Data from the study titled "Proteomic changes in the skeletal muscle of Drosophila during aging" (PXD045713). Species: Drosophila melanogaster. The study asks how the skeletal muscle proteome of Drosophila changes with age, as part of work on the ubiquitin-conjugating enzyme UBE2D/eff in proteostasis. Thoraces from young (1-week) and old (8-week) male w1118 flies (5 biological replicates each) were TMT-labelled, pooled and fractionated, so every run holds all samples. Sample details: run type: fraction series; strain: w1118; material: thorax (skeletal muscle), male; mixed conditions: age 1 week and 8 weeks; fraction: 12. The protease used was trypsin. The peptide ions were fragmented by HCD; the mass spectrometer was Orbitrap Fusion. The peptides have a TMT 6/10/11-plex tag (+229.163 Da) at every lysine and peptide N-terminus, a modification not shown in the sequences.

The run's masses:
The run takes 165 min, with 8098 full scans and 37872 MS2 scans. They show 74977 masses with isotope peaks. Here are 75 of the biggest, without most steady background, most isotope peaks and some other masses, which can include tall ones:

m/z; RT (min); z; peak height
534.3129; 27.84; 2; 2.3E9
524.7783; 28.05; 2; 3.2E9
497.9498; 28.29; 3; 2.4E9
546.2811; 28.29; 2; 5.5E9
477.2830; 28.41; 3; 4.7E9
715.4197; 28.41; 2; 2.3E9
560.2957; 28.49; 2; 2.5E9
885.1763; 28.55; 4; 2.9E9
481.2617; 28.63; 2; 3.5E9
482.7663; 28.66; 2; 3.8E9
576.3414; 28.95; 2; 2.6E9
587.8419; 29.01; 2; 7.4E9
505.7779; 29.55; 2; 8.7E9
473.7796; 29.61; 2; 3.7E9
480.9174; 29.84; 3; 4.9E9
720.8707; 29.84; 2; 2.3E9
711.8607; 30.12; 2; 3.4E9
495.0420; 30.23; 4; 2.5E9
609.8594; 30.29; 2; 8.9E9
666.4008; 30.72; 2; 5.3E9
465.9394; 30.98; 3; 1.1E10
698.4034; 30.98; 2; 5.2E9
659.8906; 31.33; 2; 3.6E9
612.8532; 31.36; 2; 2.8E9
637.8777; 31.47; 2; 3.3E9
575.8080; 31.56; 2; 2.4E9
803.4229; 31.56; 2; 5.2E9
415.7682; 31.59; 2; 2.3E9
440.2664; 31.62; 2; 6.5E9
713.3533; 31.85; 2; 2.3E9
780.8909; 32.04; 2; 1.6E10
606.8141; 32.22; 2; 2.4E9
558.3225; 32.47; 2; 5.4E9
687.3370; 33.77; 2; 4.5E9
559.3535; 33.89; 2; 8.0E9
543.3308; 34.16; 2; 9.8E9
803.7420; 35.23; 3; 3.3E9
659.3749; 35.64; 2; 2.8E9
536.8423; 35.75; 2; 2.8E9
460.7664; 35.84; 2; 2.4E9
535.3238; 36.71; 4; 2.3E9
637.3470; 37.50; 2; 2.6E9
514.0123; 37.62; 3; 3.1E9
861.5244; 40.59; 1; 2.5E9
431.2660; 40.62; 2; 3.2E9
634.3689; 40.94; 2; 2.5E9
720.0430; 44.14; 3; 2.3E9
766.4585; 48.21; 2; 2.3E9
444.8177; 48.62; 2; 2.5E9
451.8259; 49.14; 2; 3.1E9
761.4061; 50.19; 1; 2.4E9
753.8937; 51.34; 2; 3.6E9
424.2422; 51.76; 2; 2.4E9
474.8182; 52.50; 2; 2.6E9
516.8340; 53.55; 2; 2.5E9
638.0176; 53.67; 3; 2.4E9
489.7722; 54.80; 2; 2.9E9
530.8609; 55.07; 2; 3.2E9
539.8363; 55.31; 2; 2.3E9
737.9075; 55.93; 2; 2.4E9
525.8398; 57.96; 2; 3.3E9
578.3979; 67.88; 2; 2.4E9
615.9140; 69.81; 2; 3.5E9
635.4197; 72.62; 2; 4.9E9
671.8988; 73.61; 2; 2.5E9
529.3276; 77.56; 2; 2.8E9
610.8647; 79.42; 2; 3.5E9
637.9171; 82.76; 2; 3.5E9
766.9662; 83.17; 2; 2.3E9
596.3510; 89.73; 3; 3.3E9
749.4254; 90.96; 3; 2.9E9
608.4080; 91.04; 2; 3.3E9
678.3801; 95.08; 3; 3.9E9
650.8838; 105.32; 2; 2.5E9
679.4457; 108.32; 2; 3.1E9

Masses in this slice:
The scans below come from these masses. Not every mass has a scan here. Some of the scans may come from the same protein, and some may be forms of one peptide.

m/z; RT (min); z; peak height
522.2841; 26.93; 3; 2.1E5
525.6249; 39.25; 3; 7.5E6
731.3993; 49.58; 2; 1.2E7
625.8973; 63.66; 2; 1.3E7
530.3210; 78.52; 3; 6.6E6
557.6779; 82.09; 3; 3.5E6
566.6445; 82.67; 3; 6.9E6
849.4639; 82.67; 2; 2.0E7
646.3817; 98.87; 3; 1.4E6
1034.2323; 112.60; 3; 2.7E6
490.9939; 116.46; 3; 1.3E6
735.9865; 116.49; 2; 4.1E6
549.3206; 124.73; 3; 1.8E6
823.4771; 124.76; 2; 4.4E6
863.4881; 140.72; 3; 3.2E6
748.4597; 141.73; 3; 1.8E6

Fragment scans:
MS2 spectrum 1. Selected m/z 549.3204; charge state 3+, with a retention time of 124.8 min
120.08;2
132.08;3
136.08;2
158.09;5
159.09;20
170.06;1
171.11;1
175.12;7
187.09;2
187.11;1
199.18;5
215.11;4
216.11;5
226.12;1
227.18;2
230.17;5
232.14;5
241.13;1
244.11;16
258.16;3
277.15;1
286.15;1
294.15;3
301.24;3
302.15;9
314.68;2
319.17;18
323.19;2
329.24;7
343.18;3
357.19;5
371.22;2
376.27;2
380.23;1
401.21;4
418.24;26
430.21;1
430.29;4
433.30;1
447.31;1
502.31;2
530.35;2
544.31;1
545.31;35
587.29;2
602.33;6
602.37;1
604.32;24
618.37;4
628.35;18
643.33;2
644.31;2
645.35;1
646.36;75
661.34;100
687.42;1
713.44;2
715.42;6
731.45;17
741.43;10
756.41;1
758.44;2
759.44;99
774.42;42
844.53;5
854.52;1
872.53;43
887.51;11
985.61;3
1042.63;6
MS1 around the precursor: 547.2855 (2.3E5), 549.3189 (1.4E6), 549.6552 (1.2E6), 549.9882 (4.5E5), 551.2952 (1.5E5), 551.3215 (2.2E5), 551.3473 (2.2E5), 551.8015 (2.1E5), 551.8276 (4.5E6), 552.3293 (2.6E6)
Fragment annotation: 158.09: y1-NH3+; 159.09: imm. W; 171.11: int. LG; 175.12: y1+; 187.11: int. VS; 199.18: int. LL-CO; 215.11: y2-NH3+; 216.11: int. GW-CO; 227.18: int. LL; 230.17: whole tag; 232.14: y2+; 244.11: int. GW; 258.16: int. WV-CO; 286.15: int. WV; 294.15: y5-NH3++; 301.24: a1+; 302.15: y3-NH3+; 319.17: y3+; 329.24: b1+; 343.18: int. GWV; 357.19: int. LGW; 401.21: y4-NH3+; 418.24: y4+; 430.21: int. GWVS; 430.29: b2+; 545.31: b3+; 587.29: y5-NH3+; 604.32: y5+; 618.37: a4+; 628.35: b4-H2O+; 643.33: y6-H2O+; 644.31: y6-NH3+; 646.36: b4+; 661.34: y6+; 731.45: a5+; 741.43: b5-H2O+; 756.41: y7-H2O+; 759.44: b5+; 774.42: y7+; 844.53: a6+; 854.52: b6-H2O+; 872.53: b6+; 887.51: y8+; 985.61: b7+; 1042.63: b8+
Top candidate: VTDTLLLGWVSGR
Certainty: almost certain, 99%

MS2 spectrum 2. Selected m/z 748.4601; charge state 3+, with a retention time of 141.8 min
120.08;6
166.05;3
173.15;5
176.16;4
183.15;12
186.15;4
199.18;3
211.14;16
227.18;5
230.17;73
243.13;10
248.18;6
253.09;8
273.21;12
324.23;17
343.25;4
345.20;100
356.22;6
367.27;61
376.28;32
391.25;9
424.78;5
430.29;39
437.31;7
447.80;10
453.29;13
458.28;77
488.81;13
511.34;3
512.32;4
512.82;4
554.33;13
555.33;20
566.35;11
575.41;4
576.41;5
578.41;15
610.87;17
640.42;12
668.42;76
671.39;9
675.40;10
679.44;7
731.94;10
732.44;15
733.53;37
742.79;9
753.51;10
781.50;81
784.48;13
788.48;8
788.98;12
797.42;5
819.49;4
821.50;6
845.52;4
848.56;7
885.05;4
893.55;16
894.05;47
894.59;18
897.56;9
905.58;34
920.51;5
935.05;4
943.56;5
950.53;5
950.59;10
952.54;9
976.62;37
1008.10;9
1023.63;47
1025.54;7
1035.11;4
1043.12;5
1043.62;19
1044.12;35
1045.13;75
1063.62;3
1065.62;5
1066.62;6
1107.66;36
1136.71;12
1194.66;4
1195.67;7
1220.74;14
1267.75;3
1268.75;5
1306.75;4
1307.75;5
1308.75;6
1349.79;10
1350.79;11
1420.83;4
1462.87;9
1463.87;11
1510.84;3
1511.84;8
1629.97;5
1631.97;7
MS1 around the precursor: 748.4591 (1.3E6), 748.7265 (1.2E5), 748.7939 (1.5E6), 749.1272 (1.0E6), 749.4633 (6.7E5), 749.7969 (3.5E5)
Fragment annotation: 183.15: int. LP-CO; 199.18: int. LL-CO; 211.14: int. LP; 227.18: int. LL; 230.17: whole tag; 243.13: int. LE; 324.23: int. LPL; 345.20: b1+; 356.22: int. LLE; 367.27: y2++; 376.28: y1+; 424.78: y3++; 430.29: a2+; 437.31: int. LPLL; 453.29: y4++; 458.28: b2+; 488.81: y5++; 554.33: y6++; 555.33: b3+; 566.35: int. PLLLE; 610.87: y7++; 640.42: a4+; 668.42: b4+; 675.40: y8++; 679.44: int. PLLLEI; 731.94: y9++; 732.44: y9++ iso1; 733.53: y2+; 742.79: parent-NH3+++; 753.51: a5+; 781.50: b5+; 788.48: y10++; 788.98: y10++ iso1; 848.56: y3+; 893.55: y12++; 905.58: y4+; 976.62: y5+; 1023.63: b7+; 1107.66: y6+; 1136.71: b8+; 1220.74: y7+; 1267.75: b9+; 1268.75: b9+ iso1; 1349.79: y8+; 1350.79: y8+ iso1; 1462.87: y9+; 1463.87: y9+ iso1; 1510.84: b12+
Top candidate: DLPLLLEIMAGDKK
Certainty: almost certain, 99%

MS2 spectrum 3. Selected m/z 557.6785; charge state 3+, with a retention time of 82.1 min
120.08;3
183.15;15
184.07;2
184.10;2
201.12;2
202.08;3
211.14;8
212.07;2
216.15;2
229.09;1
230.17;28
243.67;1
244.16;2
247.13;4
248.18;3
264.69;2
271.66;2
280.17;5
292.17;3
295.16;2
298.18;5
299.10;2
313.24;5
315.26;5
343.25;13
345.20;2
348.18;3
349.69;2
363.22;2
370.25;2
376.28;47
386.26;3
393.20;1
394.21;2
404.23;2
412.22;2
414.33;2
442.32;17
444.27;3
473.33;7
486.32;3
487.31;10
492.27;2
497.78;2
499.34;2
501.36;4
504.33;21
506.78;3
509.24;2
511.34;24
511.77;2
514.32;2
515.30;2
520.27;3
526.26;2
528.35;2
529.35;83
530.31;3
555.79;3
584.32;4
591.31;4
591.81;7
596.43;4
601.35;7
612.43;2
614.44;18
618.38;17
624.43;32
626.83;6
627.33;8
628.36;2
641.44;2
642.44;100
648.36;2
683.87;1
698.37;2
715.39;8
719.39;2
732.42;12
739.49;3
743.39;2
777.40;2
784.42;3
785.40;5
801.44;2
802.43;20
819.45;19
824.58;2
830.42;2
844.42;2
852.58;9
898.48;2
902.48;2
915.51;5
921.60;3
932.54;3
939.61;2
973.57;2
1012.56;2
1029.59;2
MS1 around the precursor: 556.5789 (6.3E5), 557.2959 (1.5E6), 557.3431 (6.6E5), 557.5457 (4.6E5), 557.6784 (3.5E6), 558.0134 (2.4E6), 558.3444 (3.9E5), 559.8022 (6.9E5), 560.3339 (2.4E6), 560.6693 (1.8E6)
Fragment annotation: 183.15: int. IP-CO; 184.07: int. SN-H2O; 201.12: int. SI; 202.08: int. SN; 211.14: int. IP; 229.09: int. NN; 230.17: whole tag; 244.16: y2-NH3++; 280.17: int. SIP-H2O; 298.18: int. SIP; 315.26: a1+; 343.25: b1+; 376.28: y1+; 412.22: int. PLSN; 414.33: a2+; 442.32: b2+; 486.32: y2-H2O+; 487.31: y2-NH3+; 501.36: a3+; 504.33: y2+; 506.78: y7-NH3++; 511.34: b3-H2O+; 515.30: y7++; 526.26: int. PLSNN; 529.35: b3+; 601.35: y3-NH3+; 614.44: a4+; 618.38: y3+; 624.43: b4-H2O+; 642.44: b4+; 715.39: y4-NH3+; 732.42: y4+; 739.49: b5+; 801.44: y5-H2O+; 802.43: y5-NH3+; 819.45: y5+; 824.58: a6+; 852.58: b6+; 915.51: y6-NH3+; 921.60: b7-H2O+; 932.54: y6+; 939.61: b7+; 1012.56: y7-NH3+; 1029.59: y7+
Top candidate: IVSIPLSNNQK
Certainty: almost certain, 99%

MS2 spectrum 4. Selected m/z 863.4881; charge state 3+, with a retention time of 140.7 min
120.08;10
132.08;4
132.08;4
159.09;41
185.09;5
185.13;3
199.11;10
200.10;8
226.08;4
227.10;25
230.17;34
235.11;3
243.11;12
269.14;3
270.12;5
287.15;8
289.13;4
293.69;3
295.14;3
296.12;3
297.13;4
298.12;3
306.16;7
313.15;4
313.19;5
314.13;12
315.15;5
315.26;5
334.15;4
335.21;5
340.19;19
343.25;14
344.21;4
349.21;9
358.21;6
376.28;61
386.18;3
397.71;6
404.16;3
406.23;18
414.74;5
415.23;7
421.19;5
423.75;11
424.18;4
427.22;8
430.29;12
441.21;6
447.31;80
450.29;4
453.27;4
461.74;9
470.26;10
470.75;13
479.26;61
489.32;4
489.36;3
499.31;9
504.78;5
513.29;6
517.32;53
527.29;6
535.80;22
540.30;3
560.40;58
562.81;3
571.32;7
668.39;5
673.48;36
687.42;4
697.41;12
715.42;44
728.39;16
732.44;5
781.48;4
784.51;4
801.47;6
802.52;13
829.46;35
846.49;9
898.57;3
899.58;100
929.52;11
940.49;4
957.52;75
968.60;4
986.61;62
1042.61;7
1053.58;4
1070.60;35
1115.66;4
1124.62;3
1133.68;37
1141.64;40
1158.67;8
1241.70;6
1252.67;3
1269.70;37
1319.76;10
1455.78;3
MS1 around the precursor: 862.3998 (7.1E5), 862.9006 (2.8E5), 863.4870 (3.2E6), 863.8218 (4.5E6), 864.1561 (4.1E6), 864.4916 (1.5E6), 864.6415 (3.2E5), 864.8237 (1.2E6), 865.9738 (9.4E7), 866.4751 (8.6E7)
Fragment annotation: 120.08: imm. F; 159.09: imm. W; 185.09: int. SP; 185.13: int. LA; 199.11: int. PT; 200.10: int. AQ; 227.10: int. PE; 230.17: whole tag; 235.11: int. FS; 243.11: int. NQ; 287.15: int. QW-CO; 295.14: int. PTN-H2O; 296.12: int. SPE-H2O; 306.16: int. WF-CO; 313.15: int. PTN; 313.19: int. QLA; 314.13: int. SPE; 315.15: int. QW; 315.26: a1+; 334.15: int. WF; 340.19: int. PEL; 343.25: b1+; 376.28: y1+; 386.18: int. AQW; 421.19: int. WFS; 427.22: int. SPEL; 430.29: b2+; 441.21: int. PTNQ; 447.31: y2+; 450.29: y6++; 453.27: int. PELL; 489.32: a3+; 499.31: b3-H2O+; 517.32: b3+; 560.40: y3+; 673.48: y4+; 687.42: a5+; 697.41: b5-H2O+; 715.42: b5+; 784.51: y5-H2O+; 801.47: a6+; 802.52: y5+; 829.46: b6+; 899.58: y6+; 929.52: a7+; 940.49: b7-NH3+; 957.52: b7+; 968.60: y7-H2O+; 986.61: y7+; 1042.61: a8+; 1053.58: b8-NH3+; 1070.60: b8+; 1115.66: y8-H2O+; 1124.62: b9-NH3+; 1133.68: y8+; 1141.64: b9+; 1241.70: a10+; 1252.67: b10-NH3+; 1269.70: b10+; 1319.76: y9+; 1455.78: b11+
Top candidate: ISSPTNQLAQWFSPELLAK
Certainty: almost certain, 99%

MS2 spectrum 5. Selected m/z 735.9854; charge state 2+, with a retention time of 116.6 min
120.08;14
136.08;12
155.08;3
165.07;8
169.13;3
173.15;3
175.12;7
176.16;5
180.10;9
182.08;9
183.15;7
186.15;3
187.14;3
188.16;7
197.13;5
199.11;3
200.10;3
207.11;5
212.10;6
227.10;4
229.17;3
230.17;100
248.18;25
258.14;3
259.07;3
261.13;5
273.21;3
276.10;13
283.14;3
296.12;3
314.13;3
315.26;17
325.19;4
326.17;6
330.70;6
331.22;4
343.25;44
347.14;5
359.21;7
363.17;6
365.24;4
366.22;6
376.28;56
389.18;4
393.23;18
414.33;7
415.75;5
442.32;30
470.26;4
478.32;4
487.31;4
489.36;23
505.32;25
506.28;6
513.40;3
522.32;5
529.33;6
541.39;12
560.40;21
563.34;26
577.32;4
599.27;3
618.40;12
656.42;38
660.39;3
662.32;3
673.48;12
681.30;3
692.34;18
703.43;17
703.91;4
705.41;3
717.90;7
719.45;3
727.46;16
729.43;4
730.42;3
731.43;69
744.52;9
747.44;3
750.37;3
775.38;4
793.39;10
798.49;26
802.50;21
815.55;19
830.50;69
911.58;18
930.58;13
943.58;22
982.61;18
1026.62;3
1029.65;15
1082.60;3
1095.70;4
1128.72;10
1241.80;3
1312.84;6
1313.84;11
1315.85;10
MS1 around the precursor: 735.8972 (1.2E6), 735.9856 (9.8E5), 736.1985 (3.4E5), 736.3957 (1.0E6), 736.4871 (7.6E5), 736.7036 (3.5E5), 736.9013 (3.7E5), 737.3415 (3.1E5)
Fragment annotation: 230.17: whole tag; 315.26: a1+; 343.25: b1+; 376.28: y1+; 414.33: a2+; 442.32: b2+; 489.36: y2+; 513.40: a3+; 541.39: b3+; 560.40: y3+; 656.42: b4+; 673.48: y4+; 727.46: b5+; 744.52: y5+; 798.49: b6+; 815.55: y6+; 911.58: b7+; 930.58: y7+; 982.61: b8+; 1029.65: y8+; 1095.70: b9+; 1128.72: y9+
Top candidate: LVVDAALALK
Certainty: almost certain, 99%

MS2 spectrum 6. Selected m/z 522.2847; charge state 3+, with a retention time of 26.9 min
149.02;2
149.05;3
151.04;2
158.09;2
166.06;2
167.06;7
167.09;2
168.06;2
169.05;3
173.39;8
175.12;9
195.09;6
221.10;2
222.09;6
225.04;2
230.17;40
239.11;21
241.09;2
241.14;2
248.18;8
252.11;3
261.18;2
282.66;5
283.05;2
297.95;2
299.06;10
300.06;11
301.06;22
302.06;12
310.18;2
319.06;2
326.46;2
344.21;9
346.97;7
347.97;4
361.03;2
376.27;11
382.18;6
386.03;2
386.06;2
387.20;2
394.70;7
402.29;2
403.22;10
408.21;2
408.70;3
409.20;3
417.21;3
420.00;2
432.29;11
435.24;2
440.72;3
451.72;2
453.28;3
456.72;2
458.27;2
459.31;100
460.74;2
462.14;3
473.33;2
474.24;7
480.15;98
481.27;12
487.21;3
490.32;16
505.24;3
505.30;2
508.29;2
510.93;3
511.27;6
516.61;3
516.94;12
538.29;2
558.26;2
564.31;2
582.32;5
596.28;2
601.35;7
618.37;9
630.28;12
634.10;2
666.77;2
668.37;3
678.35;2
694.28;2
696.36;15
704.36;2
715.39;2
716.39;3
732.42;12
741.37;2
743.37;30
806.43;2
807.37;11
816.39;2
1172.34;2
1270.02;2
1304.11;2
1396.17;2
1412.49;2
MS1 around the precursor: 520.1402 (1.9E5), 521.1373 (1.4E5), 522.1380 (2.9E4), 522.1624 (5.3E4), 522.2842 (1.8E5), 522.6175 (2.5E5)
Fragment annotation: 230.17: whole tag; 241.14: b2++; 282.66: b3-H2O++; 344.21: b1+; 376.27: y1+; 408.21: b5-H2O++; 408.70: b5-NH3++; 417.21: b5++; 435.24: y5++; 453.28: a2+; 474.24: b6++; 481.27: b2+; 490.32: y2+; 516.61: parent-NH3+++; 564.31: b3-H2O+; 582.32: b3+; 601.35: y3-NH3+; 618.37: y3+; 668.37: a4+; 678.35: b4-H2O+; 696.36: b4+; 715.39: y4-NH3+; 732.42: y4+; 816.39: b5-NH3+
Top candidate: NHTNHNQNK
Certainty: almost certain, 99%

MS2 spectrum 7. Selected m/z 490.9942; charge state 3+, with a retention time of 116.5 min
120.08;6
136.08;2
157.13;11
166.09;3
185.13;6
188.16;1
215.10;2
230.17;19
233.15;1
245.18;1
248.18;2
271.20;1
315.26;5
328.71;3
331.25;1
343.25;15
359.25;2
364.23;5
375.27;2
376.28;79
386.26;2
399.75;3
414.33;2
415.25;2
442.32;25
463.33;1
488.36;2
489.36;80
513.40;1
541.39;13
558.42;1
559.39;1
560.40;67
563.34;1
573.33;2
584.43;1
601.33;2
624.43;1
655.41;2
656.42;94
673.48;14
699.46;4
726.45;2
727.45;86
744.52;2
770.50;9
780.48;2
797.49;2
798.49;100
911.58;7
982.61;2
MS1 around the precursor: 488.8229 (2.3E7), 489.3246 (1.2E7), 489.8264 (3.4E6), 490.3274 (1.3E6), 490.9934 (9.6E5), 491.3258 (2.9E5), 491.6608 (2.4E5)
The same neutral mass as scan 5, at another charge and at about the same time. Recurring here: that scan's b6+, b7+, b8+, y1+, y2+, y3+, y4+ and y5+.
Fragment annotation: 157.13: int. AL-CO; 185.13: int. AL; 215.10: int. VD; 230.17: whole tag; 245.18: y2++; 315.26: a1+; 343.25: b1+; 359.25: y1-NH3+; 376.28: y1+; 414.33: a2+; 442.32: b2+; 489.36: y2+; 513.40: a3+; 541.39: b3+; 560.40: y3+; 656.42: b4+; 673.48: y4+; 699.46: a5+; 727.45: b5+; 744.52: y5+; 770.50: a6+; 780.48: b6-H2O+; 798.49: b6+; 911.58: b7+; 982.61: b8+
Top candidate: LVVDAALALK
Certainty: almost certain, 99%

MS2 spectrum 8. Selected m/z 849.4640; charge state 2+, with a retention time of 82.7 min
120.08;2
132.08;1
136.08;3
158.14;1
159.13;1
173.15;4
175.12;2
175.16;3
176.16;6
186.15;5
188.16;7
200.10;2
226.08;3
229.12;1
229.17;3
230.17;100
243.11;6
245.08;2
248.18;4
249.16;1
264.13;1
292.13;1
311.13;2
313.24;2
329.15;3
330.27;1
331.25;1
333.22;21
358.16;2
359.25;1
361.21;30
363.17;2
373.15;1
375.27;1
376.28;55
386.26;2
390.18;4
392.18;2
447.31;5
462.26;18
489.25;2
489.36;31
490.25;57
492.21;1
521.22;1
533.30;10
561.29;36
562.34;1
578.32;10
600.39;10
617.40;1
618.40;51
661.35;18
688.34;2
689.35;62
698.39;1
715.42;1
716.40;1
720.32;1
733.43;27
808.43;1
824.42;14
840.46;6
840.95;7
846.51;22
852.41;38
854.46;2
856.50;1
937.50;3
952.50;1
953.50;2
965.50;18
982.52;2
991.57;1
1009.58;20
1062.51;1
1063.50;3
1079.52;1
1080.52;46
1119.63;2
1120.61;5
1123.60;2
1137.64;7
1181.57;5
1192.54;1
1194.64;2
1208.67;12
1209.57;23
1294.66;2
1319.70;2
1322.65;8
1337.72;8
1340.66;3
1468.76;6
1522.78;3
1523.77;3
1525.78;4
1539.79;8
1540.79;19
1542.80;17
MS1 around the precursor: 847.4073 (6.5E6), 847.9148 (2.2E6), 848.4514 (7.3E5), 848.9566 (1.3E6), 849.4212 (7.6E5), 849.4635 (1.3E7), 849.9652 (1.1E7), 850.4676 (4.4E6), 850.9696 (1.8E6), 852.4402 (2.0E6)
Fragment annotation: 136.08: imm. Y; 200.10: int. AQ; 229.12: int. LD; 230.17: whole tag; 245.08: int. DE; 264.13: int. QY-CO; 292.13: int. QY; 311.13: int. EAQ-H2O; 329.15: int. EAQ; 333.22: a1+; 358.16: int. LDE; 359.25: y1-NH3+; 361.21: b1+; 363.17: int. AQY; 376.28: y1+; 392.18: int. YLD; 462.26: a2+; 489.36: y2+; 490.25: b2+; 492.21: int. EAQY; 521.22: int. YLDE; 533.30: a3+; 561.29: b3+; 600.39: y3-H2O+; 618.40: y3+; 661.35: a4+; 689.35: b4+; 715.42: y4-H2O+; 716.40: y4-NH3+; 733.43: y4+; 824.42: a5+; 840.46: parent-H2O++; 840.95: parent-NH3++; 846.51: y5+; 852.41: b5+; 937.50: a6+; 965.50: b6+; 991.57: y6-H2O+; 1009.58: y6+; 1062.51: b7-H2O+; 1063.50: b7-NH3+; 1080.52: b7+; 1119.63: y7-H2O+; 1120.61: y7-NH3+; 1137.64: y7+; 1181.57: a8+; 1192.54: b8-NH3+; 1208.67: y8+; 1209.57: b8+; 1294.66: a9+; 1319.70: y9-H2O+; 1322.65: b9+; 1337.72: y9+
Top candidate: MEAQYLDELK
Certainty: almost certain, 99%

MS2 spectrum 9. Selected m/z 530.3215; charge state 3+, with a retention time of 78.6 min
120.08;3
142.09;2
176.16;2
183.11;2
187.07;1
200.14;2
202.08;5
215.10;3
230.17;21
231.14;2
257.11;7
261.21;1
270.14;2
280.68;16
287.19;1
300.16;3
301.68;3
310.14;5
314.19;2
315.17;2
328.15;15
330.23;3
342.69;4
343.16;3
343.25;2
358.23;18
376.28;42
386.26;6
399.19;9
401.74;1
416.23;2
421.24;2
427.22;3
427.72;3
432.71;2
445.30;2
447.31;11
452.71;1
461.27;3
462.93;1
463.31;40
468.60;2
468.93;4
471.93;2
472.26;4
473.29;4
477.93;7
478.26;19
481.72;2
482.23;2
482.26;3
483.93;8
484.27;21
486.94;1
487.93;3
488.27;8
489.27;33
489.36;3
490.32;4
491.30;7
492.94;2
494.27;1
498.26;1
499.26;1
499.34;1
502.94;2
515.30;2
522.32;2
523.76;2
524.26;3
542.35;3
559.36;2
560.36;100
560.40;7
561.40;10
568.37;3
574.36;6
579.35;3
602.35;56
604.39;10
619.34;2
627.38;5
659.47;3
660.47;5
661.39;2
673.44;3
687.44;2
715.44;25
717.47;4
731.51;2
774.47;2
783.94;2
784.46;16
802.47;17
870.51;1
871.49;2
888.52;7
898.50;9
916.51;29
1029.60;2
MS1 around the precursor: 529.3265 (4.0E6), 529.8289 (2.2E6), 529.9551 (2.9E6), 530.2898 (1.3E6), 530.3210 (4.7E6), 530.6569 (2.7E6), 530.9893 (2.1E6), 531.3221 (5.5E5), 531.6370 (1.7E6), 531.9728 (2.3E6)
Fragment annotation: 202.08: int. SN; 230.17: whole tag; 280.68: y3++; 315.17: int. ISN; 330.23: a1+; 358.23: b1+; 376.28: y1+; 445.30: y2-H2O+; 461.27: a2+; 463.31: y2+; 489.27: b2+; 542.35: y3-H2O+; 560.36: y3+; 574.36: a3+; 602.35: b3+; 673.44: y4+; 687.44: a4+; 715.44: b4+; 774.47: a5+; 784.46: b5-H2O+; 802.47: b5+; 888.52: a6+; 898.50: b6-H2O+; 916.51: b6+; 1029.60: b7+
Top candidate: QMLISNLPSK
Certainty: almost certain, 99%

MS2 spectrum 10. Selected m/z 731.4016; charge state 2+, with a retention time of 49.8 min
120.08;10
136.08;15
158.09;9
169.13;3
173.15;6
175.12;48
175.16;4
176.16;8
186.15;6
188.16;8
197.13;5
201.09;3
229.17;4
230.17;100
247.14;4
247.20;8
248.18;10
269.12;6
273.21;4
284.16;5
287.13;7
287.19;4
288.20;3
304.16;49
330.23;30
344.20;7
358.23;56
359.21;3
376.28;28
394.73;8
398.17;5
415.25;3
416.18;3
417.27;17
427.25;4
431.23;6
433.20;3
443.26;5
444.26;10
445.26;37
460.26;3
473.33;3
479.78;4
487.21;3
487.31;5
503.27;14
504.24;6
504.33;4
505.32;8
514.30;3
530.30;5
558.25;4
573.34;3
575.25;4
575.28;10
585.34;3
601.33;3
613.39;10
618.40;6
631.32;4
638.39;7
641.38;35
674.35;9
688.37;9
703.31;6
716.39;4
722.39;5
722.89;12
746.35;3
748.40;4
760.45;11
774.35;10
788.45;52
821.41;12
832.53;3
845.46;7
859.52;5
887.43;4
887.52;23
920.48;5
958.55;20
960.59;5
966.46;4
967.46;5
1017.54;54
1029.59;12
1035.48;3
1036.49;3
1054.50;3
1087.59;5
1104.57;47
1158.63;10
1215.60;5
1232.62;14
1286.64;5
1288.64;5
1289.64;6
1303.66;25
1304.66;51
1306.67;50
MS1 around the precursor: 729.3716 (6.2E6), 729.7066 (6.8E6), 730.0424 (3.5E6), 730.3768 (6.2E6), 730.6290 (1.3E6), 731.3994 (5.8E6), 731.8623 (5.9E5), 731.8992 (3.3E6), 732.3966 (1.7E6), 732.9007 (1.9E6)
Fragment annotation: 120.08: imm. F; 158.09: y1-NH3+; 169.13: int. PV-CO; 175.12: y1+; 197.13: int. PV; 201.09: int. AE; 230.17: whole tag; 247.14: int. VF; 284.16: int. SPV; 287.13: y2-NH3+; 304.16: y2+; 330.23: a1+; 344.20: int. PVF; 358.23: b1+; 416.18: y3-NH3+; 417.27: a2+; 427.25: b2-H2O+; 431.23: int. SPVF; 433.20: y3+; 443.26: int. PVFV; 445.26: b2+; 487.21: y4-NH3+; 504.24: y4+; 514.30: int. PVFVA; 558.25: y5-NH3+; 575.28: y5+; 585.34: int. PVFVAA; 613.39: a4+; 641.38: b4+; 674.35: y6+; 722.39: parent-H2O++; 722.89: parent-NH3++; 760.45: a5+; 788.45: b5+; 821.41: y7+; 859.52: a6+; 887.52: b6+; 920.48: y8+; 958.55: b7+; 1017.54: y9+; 1029.59: b8+; 1104.57: y10+; 1158.63: b9+
Top candidate: QSPVFVAAEER
Certainty: almost certain, 99%

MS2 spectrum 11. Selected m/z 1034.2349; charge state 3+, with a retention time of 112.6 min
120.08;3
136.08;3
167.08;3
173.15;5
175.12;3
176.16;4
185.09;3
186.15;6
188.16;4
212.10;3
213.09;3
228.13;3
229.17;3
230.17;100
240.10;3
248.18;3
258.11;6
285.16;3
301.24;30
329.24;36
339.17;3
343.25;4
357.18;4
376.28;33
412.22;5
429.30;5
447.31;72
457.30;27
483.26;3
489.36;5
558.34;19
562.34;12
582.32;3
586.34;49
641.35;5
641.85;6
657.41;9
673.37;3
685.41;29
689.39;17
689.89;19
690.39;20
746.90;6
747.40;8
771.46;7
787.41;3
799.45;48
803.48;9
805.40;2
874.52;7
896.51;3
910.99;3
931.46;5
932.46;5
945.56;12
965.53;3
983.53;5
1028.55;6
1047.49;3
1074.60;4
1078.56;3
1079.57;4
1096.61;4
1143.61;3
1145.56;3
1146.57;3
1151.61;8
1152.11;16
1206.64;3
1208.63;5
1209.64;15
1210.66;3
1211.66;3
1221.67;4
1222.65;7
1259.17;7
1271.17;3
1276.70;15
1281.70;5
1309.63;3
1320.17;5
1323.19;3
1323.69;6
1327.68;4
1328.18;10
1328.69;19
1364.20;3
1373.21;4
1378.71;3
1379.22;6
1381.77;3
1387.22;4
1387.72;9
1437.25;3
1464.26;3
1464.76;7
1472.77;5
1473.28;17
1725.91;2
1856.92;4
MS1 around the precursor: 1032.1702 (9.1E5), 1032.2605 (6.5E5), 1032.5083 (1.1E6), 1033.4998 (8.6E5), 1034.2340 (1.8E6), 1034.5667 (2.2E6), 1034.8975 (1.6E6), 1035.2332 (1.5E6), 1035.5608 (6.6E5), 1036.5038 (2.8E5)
Fragment annotation: 120.08: imm. F; 167.08: int. PS-H2O; 185.09: int. PS; 212.10: int. NP; 228.13: int. LN; 230.17: whole tag; 240.10: int. QE-H2O; 258.11: int. QE; 285.16: int. NAV; 301.24: a1+; 329.24: b1+; 339.17: int. QEV-H2O; 357.18: int. QEV; 376.28: y1+; 412.22: int. NPSL; 429.30: a2+; 447.31: y2+; 457.30: b2+; 483.26: int. PSLNA; 558.34: a3+; 562.34: y3+; 582.32: int. PSLNAV; 586.34: b3+; 657.41: a4+; 673.37: y4-NH3+; 685.41: b4+; 689.39: y10++; 689.89: y10++ iso1; 690.39: y4+; 746.90: y11++; 747.40: y11++ iso1; 771.46: a5+; 799.45: b5+; 803.48: y5+; 874.52: y6+; 896.51: b6+; 945.56: y7+; 965.53: b7-H2O+; 983.53: b7+; 1028.55: parent-NH3+++; 1074.60: y8+; 1078.56: b17++; 1096.61: b8+; 1151.61: y19++; 1152.11: y19++ iso1; 1208.63: y20++; 1210.66: b9+; 1211.66: b9+ iso1; 1221.67: y9+; 1281.70: b10+; 1327.68: b22++; 1328.18: b22++ iso1; 1328.69: b22++ iso2
Top candidate: VQEVNPSLNAVVEDRFEAALQDAK
Certainty: highly likely, 90%

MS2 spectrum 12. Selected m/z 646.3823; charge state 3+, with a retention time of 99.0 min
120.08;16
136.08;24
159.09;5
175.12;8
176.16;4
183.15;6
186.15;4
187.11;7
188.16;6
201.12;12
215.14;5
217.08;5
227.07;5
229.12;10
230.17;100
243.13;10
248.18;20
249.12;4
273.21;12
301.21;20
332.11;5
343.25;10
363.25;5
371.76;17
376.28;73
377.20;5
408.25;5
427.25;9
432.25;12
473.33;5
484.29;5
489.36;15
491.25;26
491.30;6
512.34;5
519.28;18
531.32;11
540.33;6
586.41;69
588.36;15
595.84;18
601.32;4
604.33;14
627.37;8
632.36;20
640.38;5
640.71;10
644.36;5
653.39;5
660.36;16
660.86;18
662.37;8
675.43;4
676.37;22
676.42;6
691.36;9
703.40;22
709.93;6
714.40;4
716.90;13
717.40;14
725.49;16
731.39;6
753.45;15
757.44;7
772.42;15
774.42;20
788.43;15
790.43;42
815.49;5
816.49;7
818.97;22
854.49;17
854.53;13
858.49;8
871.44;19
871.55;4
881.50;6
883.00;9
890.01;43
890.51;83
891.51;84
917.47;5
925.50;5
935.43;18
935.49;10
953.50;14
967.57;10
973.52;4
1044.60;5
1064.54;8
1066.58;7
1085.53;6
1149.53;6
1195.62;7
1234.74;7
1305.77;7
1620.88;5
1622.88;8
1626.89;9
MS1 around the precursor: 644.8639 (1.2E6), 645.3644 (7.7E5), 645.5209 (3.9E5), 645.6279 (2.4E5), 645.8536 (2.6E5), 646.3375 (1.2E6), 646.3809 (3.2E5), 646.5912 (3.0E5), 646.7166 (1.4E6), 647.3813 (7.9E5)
Fragment annotation: 136.08: imm. Y; 230.17: whole tag; 273.21: a1+; 301.21: b1+; 363.25: y4-NH3++; 371.76: y4++; 376.28: y1+; 432.25: b2+; 489.36: y2+; 519.28: b3+; 586.41: y3+; 632.36: b4+; 640.38: parent-H2O+++; 640.71: parent-NH3+++; 653.39: y9++; 676.37: b10++; 703.40: b5+; 709.93: y10++; 725.49: y4-NH3+; 753.45: y11++; 772.42: b6-H2O+; 790.43: b6+; 818.97: y12++; 854.53: y5-NH3+; 871.55: y5+; 925.50: a7+; 935.49: b7-H2O+; 953.50: b7+; 1066.58: b8+; 1195.62: b9+; 1234.74: y8+; 1305.77: y9+
Top candidate: AMSLASYLERPLK
Certainty: almost certain, 99%

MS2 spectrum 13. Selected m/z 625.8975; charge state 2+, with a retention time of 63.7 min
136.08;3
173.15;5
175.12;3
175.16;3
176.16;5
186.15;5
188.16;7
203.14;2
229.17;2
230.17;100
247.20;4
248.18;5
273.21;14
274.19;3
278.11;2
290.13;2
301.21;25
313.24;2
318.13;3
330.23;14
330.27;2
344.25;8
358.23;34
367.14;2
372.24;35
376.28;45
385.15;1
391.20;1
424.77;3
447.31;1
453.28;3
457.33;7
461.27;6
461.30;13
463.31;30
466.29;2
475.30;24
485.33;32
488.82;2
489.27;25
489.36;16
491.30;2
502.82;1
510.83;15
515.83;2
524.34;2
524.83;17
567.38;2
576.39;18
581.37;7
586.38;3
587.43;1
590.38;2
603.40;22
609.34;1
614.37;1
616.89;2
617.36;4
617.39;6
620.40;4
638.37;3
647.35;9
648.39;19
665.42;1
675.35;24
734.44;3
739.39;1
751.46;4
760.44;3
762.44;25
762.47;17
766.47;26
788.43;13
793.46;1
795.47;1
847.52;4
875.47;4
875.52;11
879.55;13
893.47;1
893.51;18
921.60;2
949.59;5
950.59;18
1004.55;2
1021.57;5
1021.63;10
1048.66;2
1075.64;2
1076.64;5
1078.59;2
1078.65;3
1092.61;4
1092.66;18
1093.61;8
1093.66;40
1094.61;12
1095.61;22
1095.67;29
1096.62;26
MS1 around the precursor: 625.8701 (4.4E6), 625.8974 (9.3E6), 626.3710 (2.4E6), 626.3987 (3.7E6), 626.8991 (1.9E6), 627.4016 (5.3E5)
Fragment annotation: 136.08: imm. Y; 230.17: whole tag; 273.21: a1+; 301.21: b1+; 344.25: a2+; 372.24: b2+; 376.28: y1+; 391.20: int. LYN; 457.33: a3+; 485.33: b3+; 489.36: y2+; 586.38: y3-NH3+; 603.40: y3+; 616.89: parent-H2O++; 617.39: parent-NH3++; 620.40: a4+; 648.39: b4+; 734.44: a5+; 762.44: b5+; 766.47: y4+; 847.52: a6+; 875.52: b6+; 879.55: y5+; 950.59: y6+
Top candidate: AALYNLK
Certainty: almost certain, 99%

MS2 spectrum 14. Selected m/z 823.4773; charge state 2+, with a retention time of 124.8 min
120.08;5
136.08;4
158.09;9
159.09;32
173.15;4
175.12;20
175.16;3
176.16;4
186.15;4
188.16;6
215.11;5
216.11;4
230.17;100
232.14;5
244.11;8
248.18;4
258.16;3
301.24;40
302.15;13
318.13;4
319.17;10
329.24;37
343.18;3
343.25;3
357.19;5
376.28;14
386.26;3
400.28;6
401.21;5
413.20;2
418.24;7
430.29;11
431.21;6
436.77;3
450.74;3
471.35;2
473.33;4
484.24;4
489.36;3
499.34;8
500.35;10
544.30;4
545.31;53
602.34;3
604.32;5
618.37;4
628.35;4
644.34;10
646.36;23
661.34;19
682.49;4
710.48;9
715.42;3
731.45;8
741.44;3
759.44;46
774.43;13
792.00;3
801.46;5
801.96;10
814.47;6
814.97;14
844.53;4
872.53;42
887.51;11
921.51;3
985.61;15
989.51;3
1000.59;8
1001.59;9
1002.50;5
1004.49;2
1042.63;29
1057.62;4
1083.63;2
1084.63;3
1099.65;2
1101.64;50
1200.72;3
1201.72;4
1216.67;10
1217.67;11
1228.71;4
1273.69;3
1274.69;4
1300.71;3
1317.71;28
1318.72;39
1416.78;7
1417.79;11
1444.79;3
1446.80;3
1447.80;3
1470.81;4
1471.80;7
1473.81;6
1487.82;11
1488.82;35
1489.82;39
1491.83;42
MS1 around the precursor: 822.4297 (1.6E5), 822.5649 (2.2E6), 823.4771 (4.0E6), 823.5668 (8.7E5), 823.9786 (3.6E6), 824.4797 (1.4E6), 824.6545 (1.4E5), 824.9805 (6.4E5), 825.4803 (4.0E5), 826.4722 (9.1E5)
The same neutral mass as scan 1, in a different charge state and at about the same time. Shared peaks include that scan's y1+, y2+, y3+, y4+, y5+, y6+, y7+ and y8+.
Fragment annotation: 158.09: y1-NH3+; 159.09: imm. W; 175.12: y1+; 215.11: y2-NH3+; 216.11: int. GW-CO; 230.17: whole tag; 232.14: y2+; 244.11: int. GW; 301.24: a1+; 302.15: y3-NH3+; 318.13: int. TDT; 319.17: y3+; 329.24: b1+; 343.18: int. GWV; 357.19: int. LGW; 401.21: y4-NH3+; 418.24: y4+; 430.29: b2+; 431.21: int. TDTL; 545.31: b3+; 604.32: y5+; 618.37: a4+; 628.35: b4-H2O+; 646.36: b4+; 661.34: y6+; 731.45: a5+; 741.44: b5-H2O+; 759.44: b5+; 774.43: y7+; 814.47: parent-H2O++; 844.53: a6+; 872.53: b6+; 887.51: y8+; 985.61: b7+; 1000.59: y9+; 1001.59: y9+ iso1; 1042.63: b8+; 1083.63: y10-H2O+; 1101.64: y10+; 1200.72: a9+; 1201.72: a9+ iso1; 1216.67: y11+; 1217.67: y11+ iso1; 1228.71: b9+; 1317.71: y12+; 1318.72: y12+ iso1
Top candidate: VTDTLLLGWVSGR
Certainty: almost certain, 99%

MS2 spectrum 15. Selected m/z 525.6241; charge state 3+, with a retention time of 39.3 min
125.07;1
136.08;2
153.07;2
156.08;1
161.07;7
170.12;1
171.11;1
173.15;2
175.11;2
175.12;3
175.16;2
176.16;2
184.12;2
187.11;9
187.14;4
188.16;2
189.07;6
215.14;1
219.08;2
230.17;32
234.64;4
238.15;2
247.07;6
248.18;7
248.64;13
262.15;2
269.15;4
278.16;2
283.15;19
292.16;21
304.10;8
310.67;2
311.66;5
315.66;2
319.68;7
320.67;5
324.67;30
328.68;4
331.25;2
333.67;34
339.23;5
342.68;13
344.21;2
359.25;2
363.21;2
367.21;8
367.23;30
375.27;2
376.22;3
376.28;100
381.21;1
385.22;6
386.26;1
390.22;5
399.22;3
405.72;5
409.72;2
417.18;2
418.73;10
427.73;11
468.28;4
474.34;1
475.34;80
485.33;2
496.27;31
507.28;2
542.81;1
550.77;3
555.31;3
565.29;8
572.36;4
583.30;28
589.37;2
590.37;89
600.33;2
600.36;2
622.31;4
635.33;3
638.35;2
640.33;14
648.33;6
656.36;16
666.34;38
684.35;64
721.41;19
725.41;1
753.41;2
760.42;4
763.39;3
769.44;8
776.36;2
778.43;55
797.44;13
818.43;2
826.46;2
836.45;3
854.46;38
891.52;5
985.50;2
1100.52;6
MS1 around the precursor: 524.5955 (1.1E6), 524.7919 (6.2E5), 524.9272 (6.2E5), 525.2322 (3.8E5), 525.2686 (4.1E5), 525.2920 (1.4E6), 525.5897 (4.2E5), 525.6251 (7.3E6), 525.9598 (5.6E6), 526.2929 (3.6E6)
Fragment annotation: 161.07: int. GM-CO; 171.11: int. LG; 184.12: b1++; 187.14: int. TL-CO; 189.07: int. GM; 215.14: int. TL; 219.08: int. MD-CO; 230.17: whole tag; 247.07: int. MD; 248.64: b2++; 283.15: b3-H2O++; 292.16: b3++; 304.10: int. GMD; 333.67: b4-H2O++; 339.23: a1+; 342.68: b4++; 359.25: y1-NH3+; 367.23: b1+; 376.28: y1+; 381.21: y5-NH3++; 390.22: b5-H2O++; 399.22: b5++; 417.18: int. LGMD; 418.73: b6-H2O++; 427.73: b6++; 468.28: a2+; 475.34: y2+; 496.27: b2+; 550.77: b8++; 555.31: a3+; 565.29: b3-H2O+; 572.36: y3-H2O+; 583.30: b3+; 590.37: y3+; 656.36: a4+; 666.34: b4-H2O+; 684.35: b4+; 721.41: y4+; 760.42: y5-H2O+; 769.44: a5+; 778.43: y5+; 797.44: b5+; 826.46: a6+; 836.45: b6-H2O+; 854.46: b6+; 891.52: y6+; 985.50: b7+; 1100.52: b8+
Top candidate: HESTLGMDVK
Certainty: almost certain, 99%

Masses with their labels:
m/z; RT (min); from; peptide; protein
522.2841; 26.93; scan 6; NHTNHNQNK; RpL29
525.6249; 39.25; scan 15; HESTLGMDVK; RpL29
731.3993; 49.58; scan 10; QSPVFVAAEER; eIF2A
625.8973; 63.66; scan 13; AALYNLK; eIF2A
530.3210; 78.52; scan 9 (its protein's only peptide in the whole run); QMLISNLPSK; FI02158p (Q7PLV6) (rests on one peptide)
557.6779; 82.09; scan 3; IVSIPLSNNQK; LD37279p (Q9VHN8)
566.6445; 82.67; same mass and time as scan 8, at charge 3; MEAQYLDELK; eIF2A
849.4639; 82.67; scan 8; MEAQYLDELK; eIF2A
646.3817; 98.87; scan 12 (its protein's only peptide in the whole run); AMSLASYLERPLK; Lamtor2 (rests on one peptide)
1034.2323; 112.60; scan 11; VQEVNPSLNAVVEDRFEAALQDAK; AT07710p (Q9VHW0)
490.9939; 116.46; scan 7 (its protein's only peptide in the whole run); LVVDAALALK; Alg2 (rests on one peptide)
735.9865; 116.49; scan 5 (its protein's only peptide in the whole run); LVVDAALALK; Alg2 (rests on one peptide)
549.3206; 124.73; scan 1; VTDTLLLGWVSGR; LD37279p (Q9VHN8)
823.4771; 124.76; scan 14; VTDTLLLGWVSGR; LD37279p (Q9VHN8)
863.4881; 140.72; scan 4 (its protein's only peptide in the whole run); ISSPTNQLAQWFSPELLAK; 4E-T (rests on one peptide)
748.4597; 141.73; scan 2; DLPLLLEIMAGDKK; AT07710p (Q9VHW0)

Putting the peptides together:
- Scans 1, 3 and 14: 2 peptides of LD37279p (Dmel\CG8032, Q9VHN8). These scans cover residues 79-89 and 433-445 of its 583 residues.
- Scans 2 and 11: 2 peptides of AT07710p (Dmel\CG7910, Q9VHW0). These scans cover residues 71-94 and 275-288 of its 530 residues.
- Scans 6 and 15: 2 peptides of Large ribosomal subunit protein eL29 (RpL29, Q24154). These scans cover residues 6-14 and 29-38 of its 76 residues.
- Scans 8, 10 and 13: 3 peptides of Eukaryotic translation initiation factor 2A (eIF2A, Q9VNX8). These scans cover residues 315-321, 540-550 and 623-632 of its 638 residues.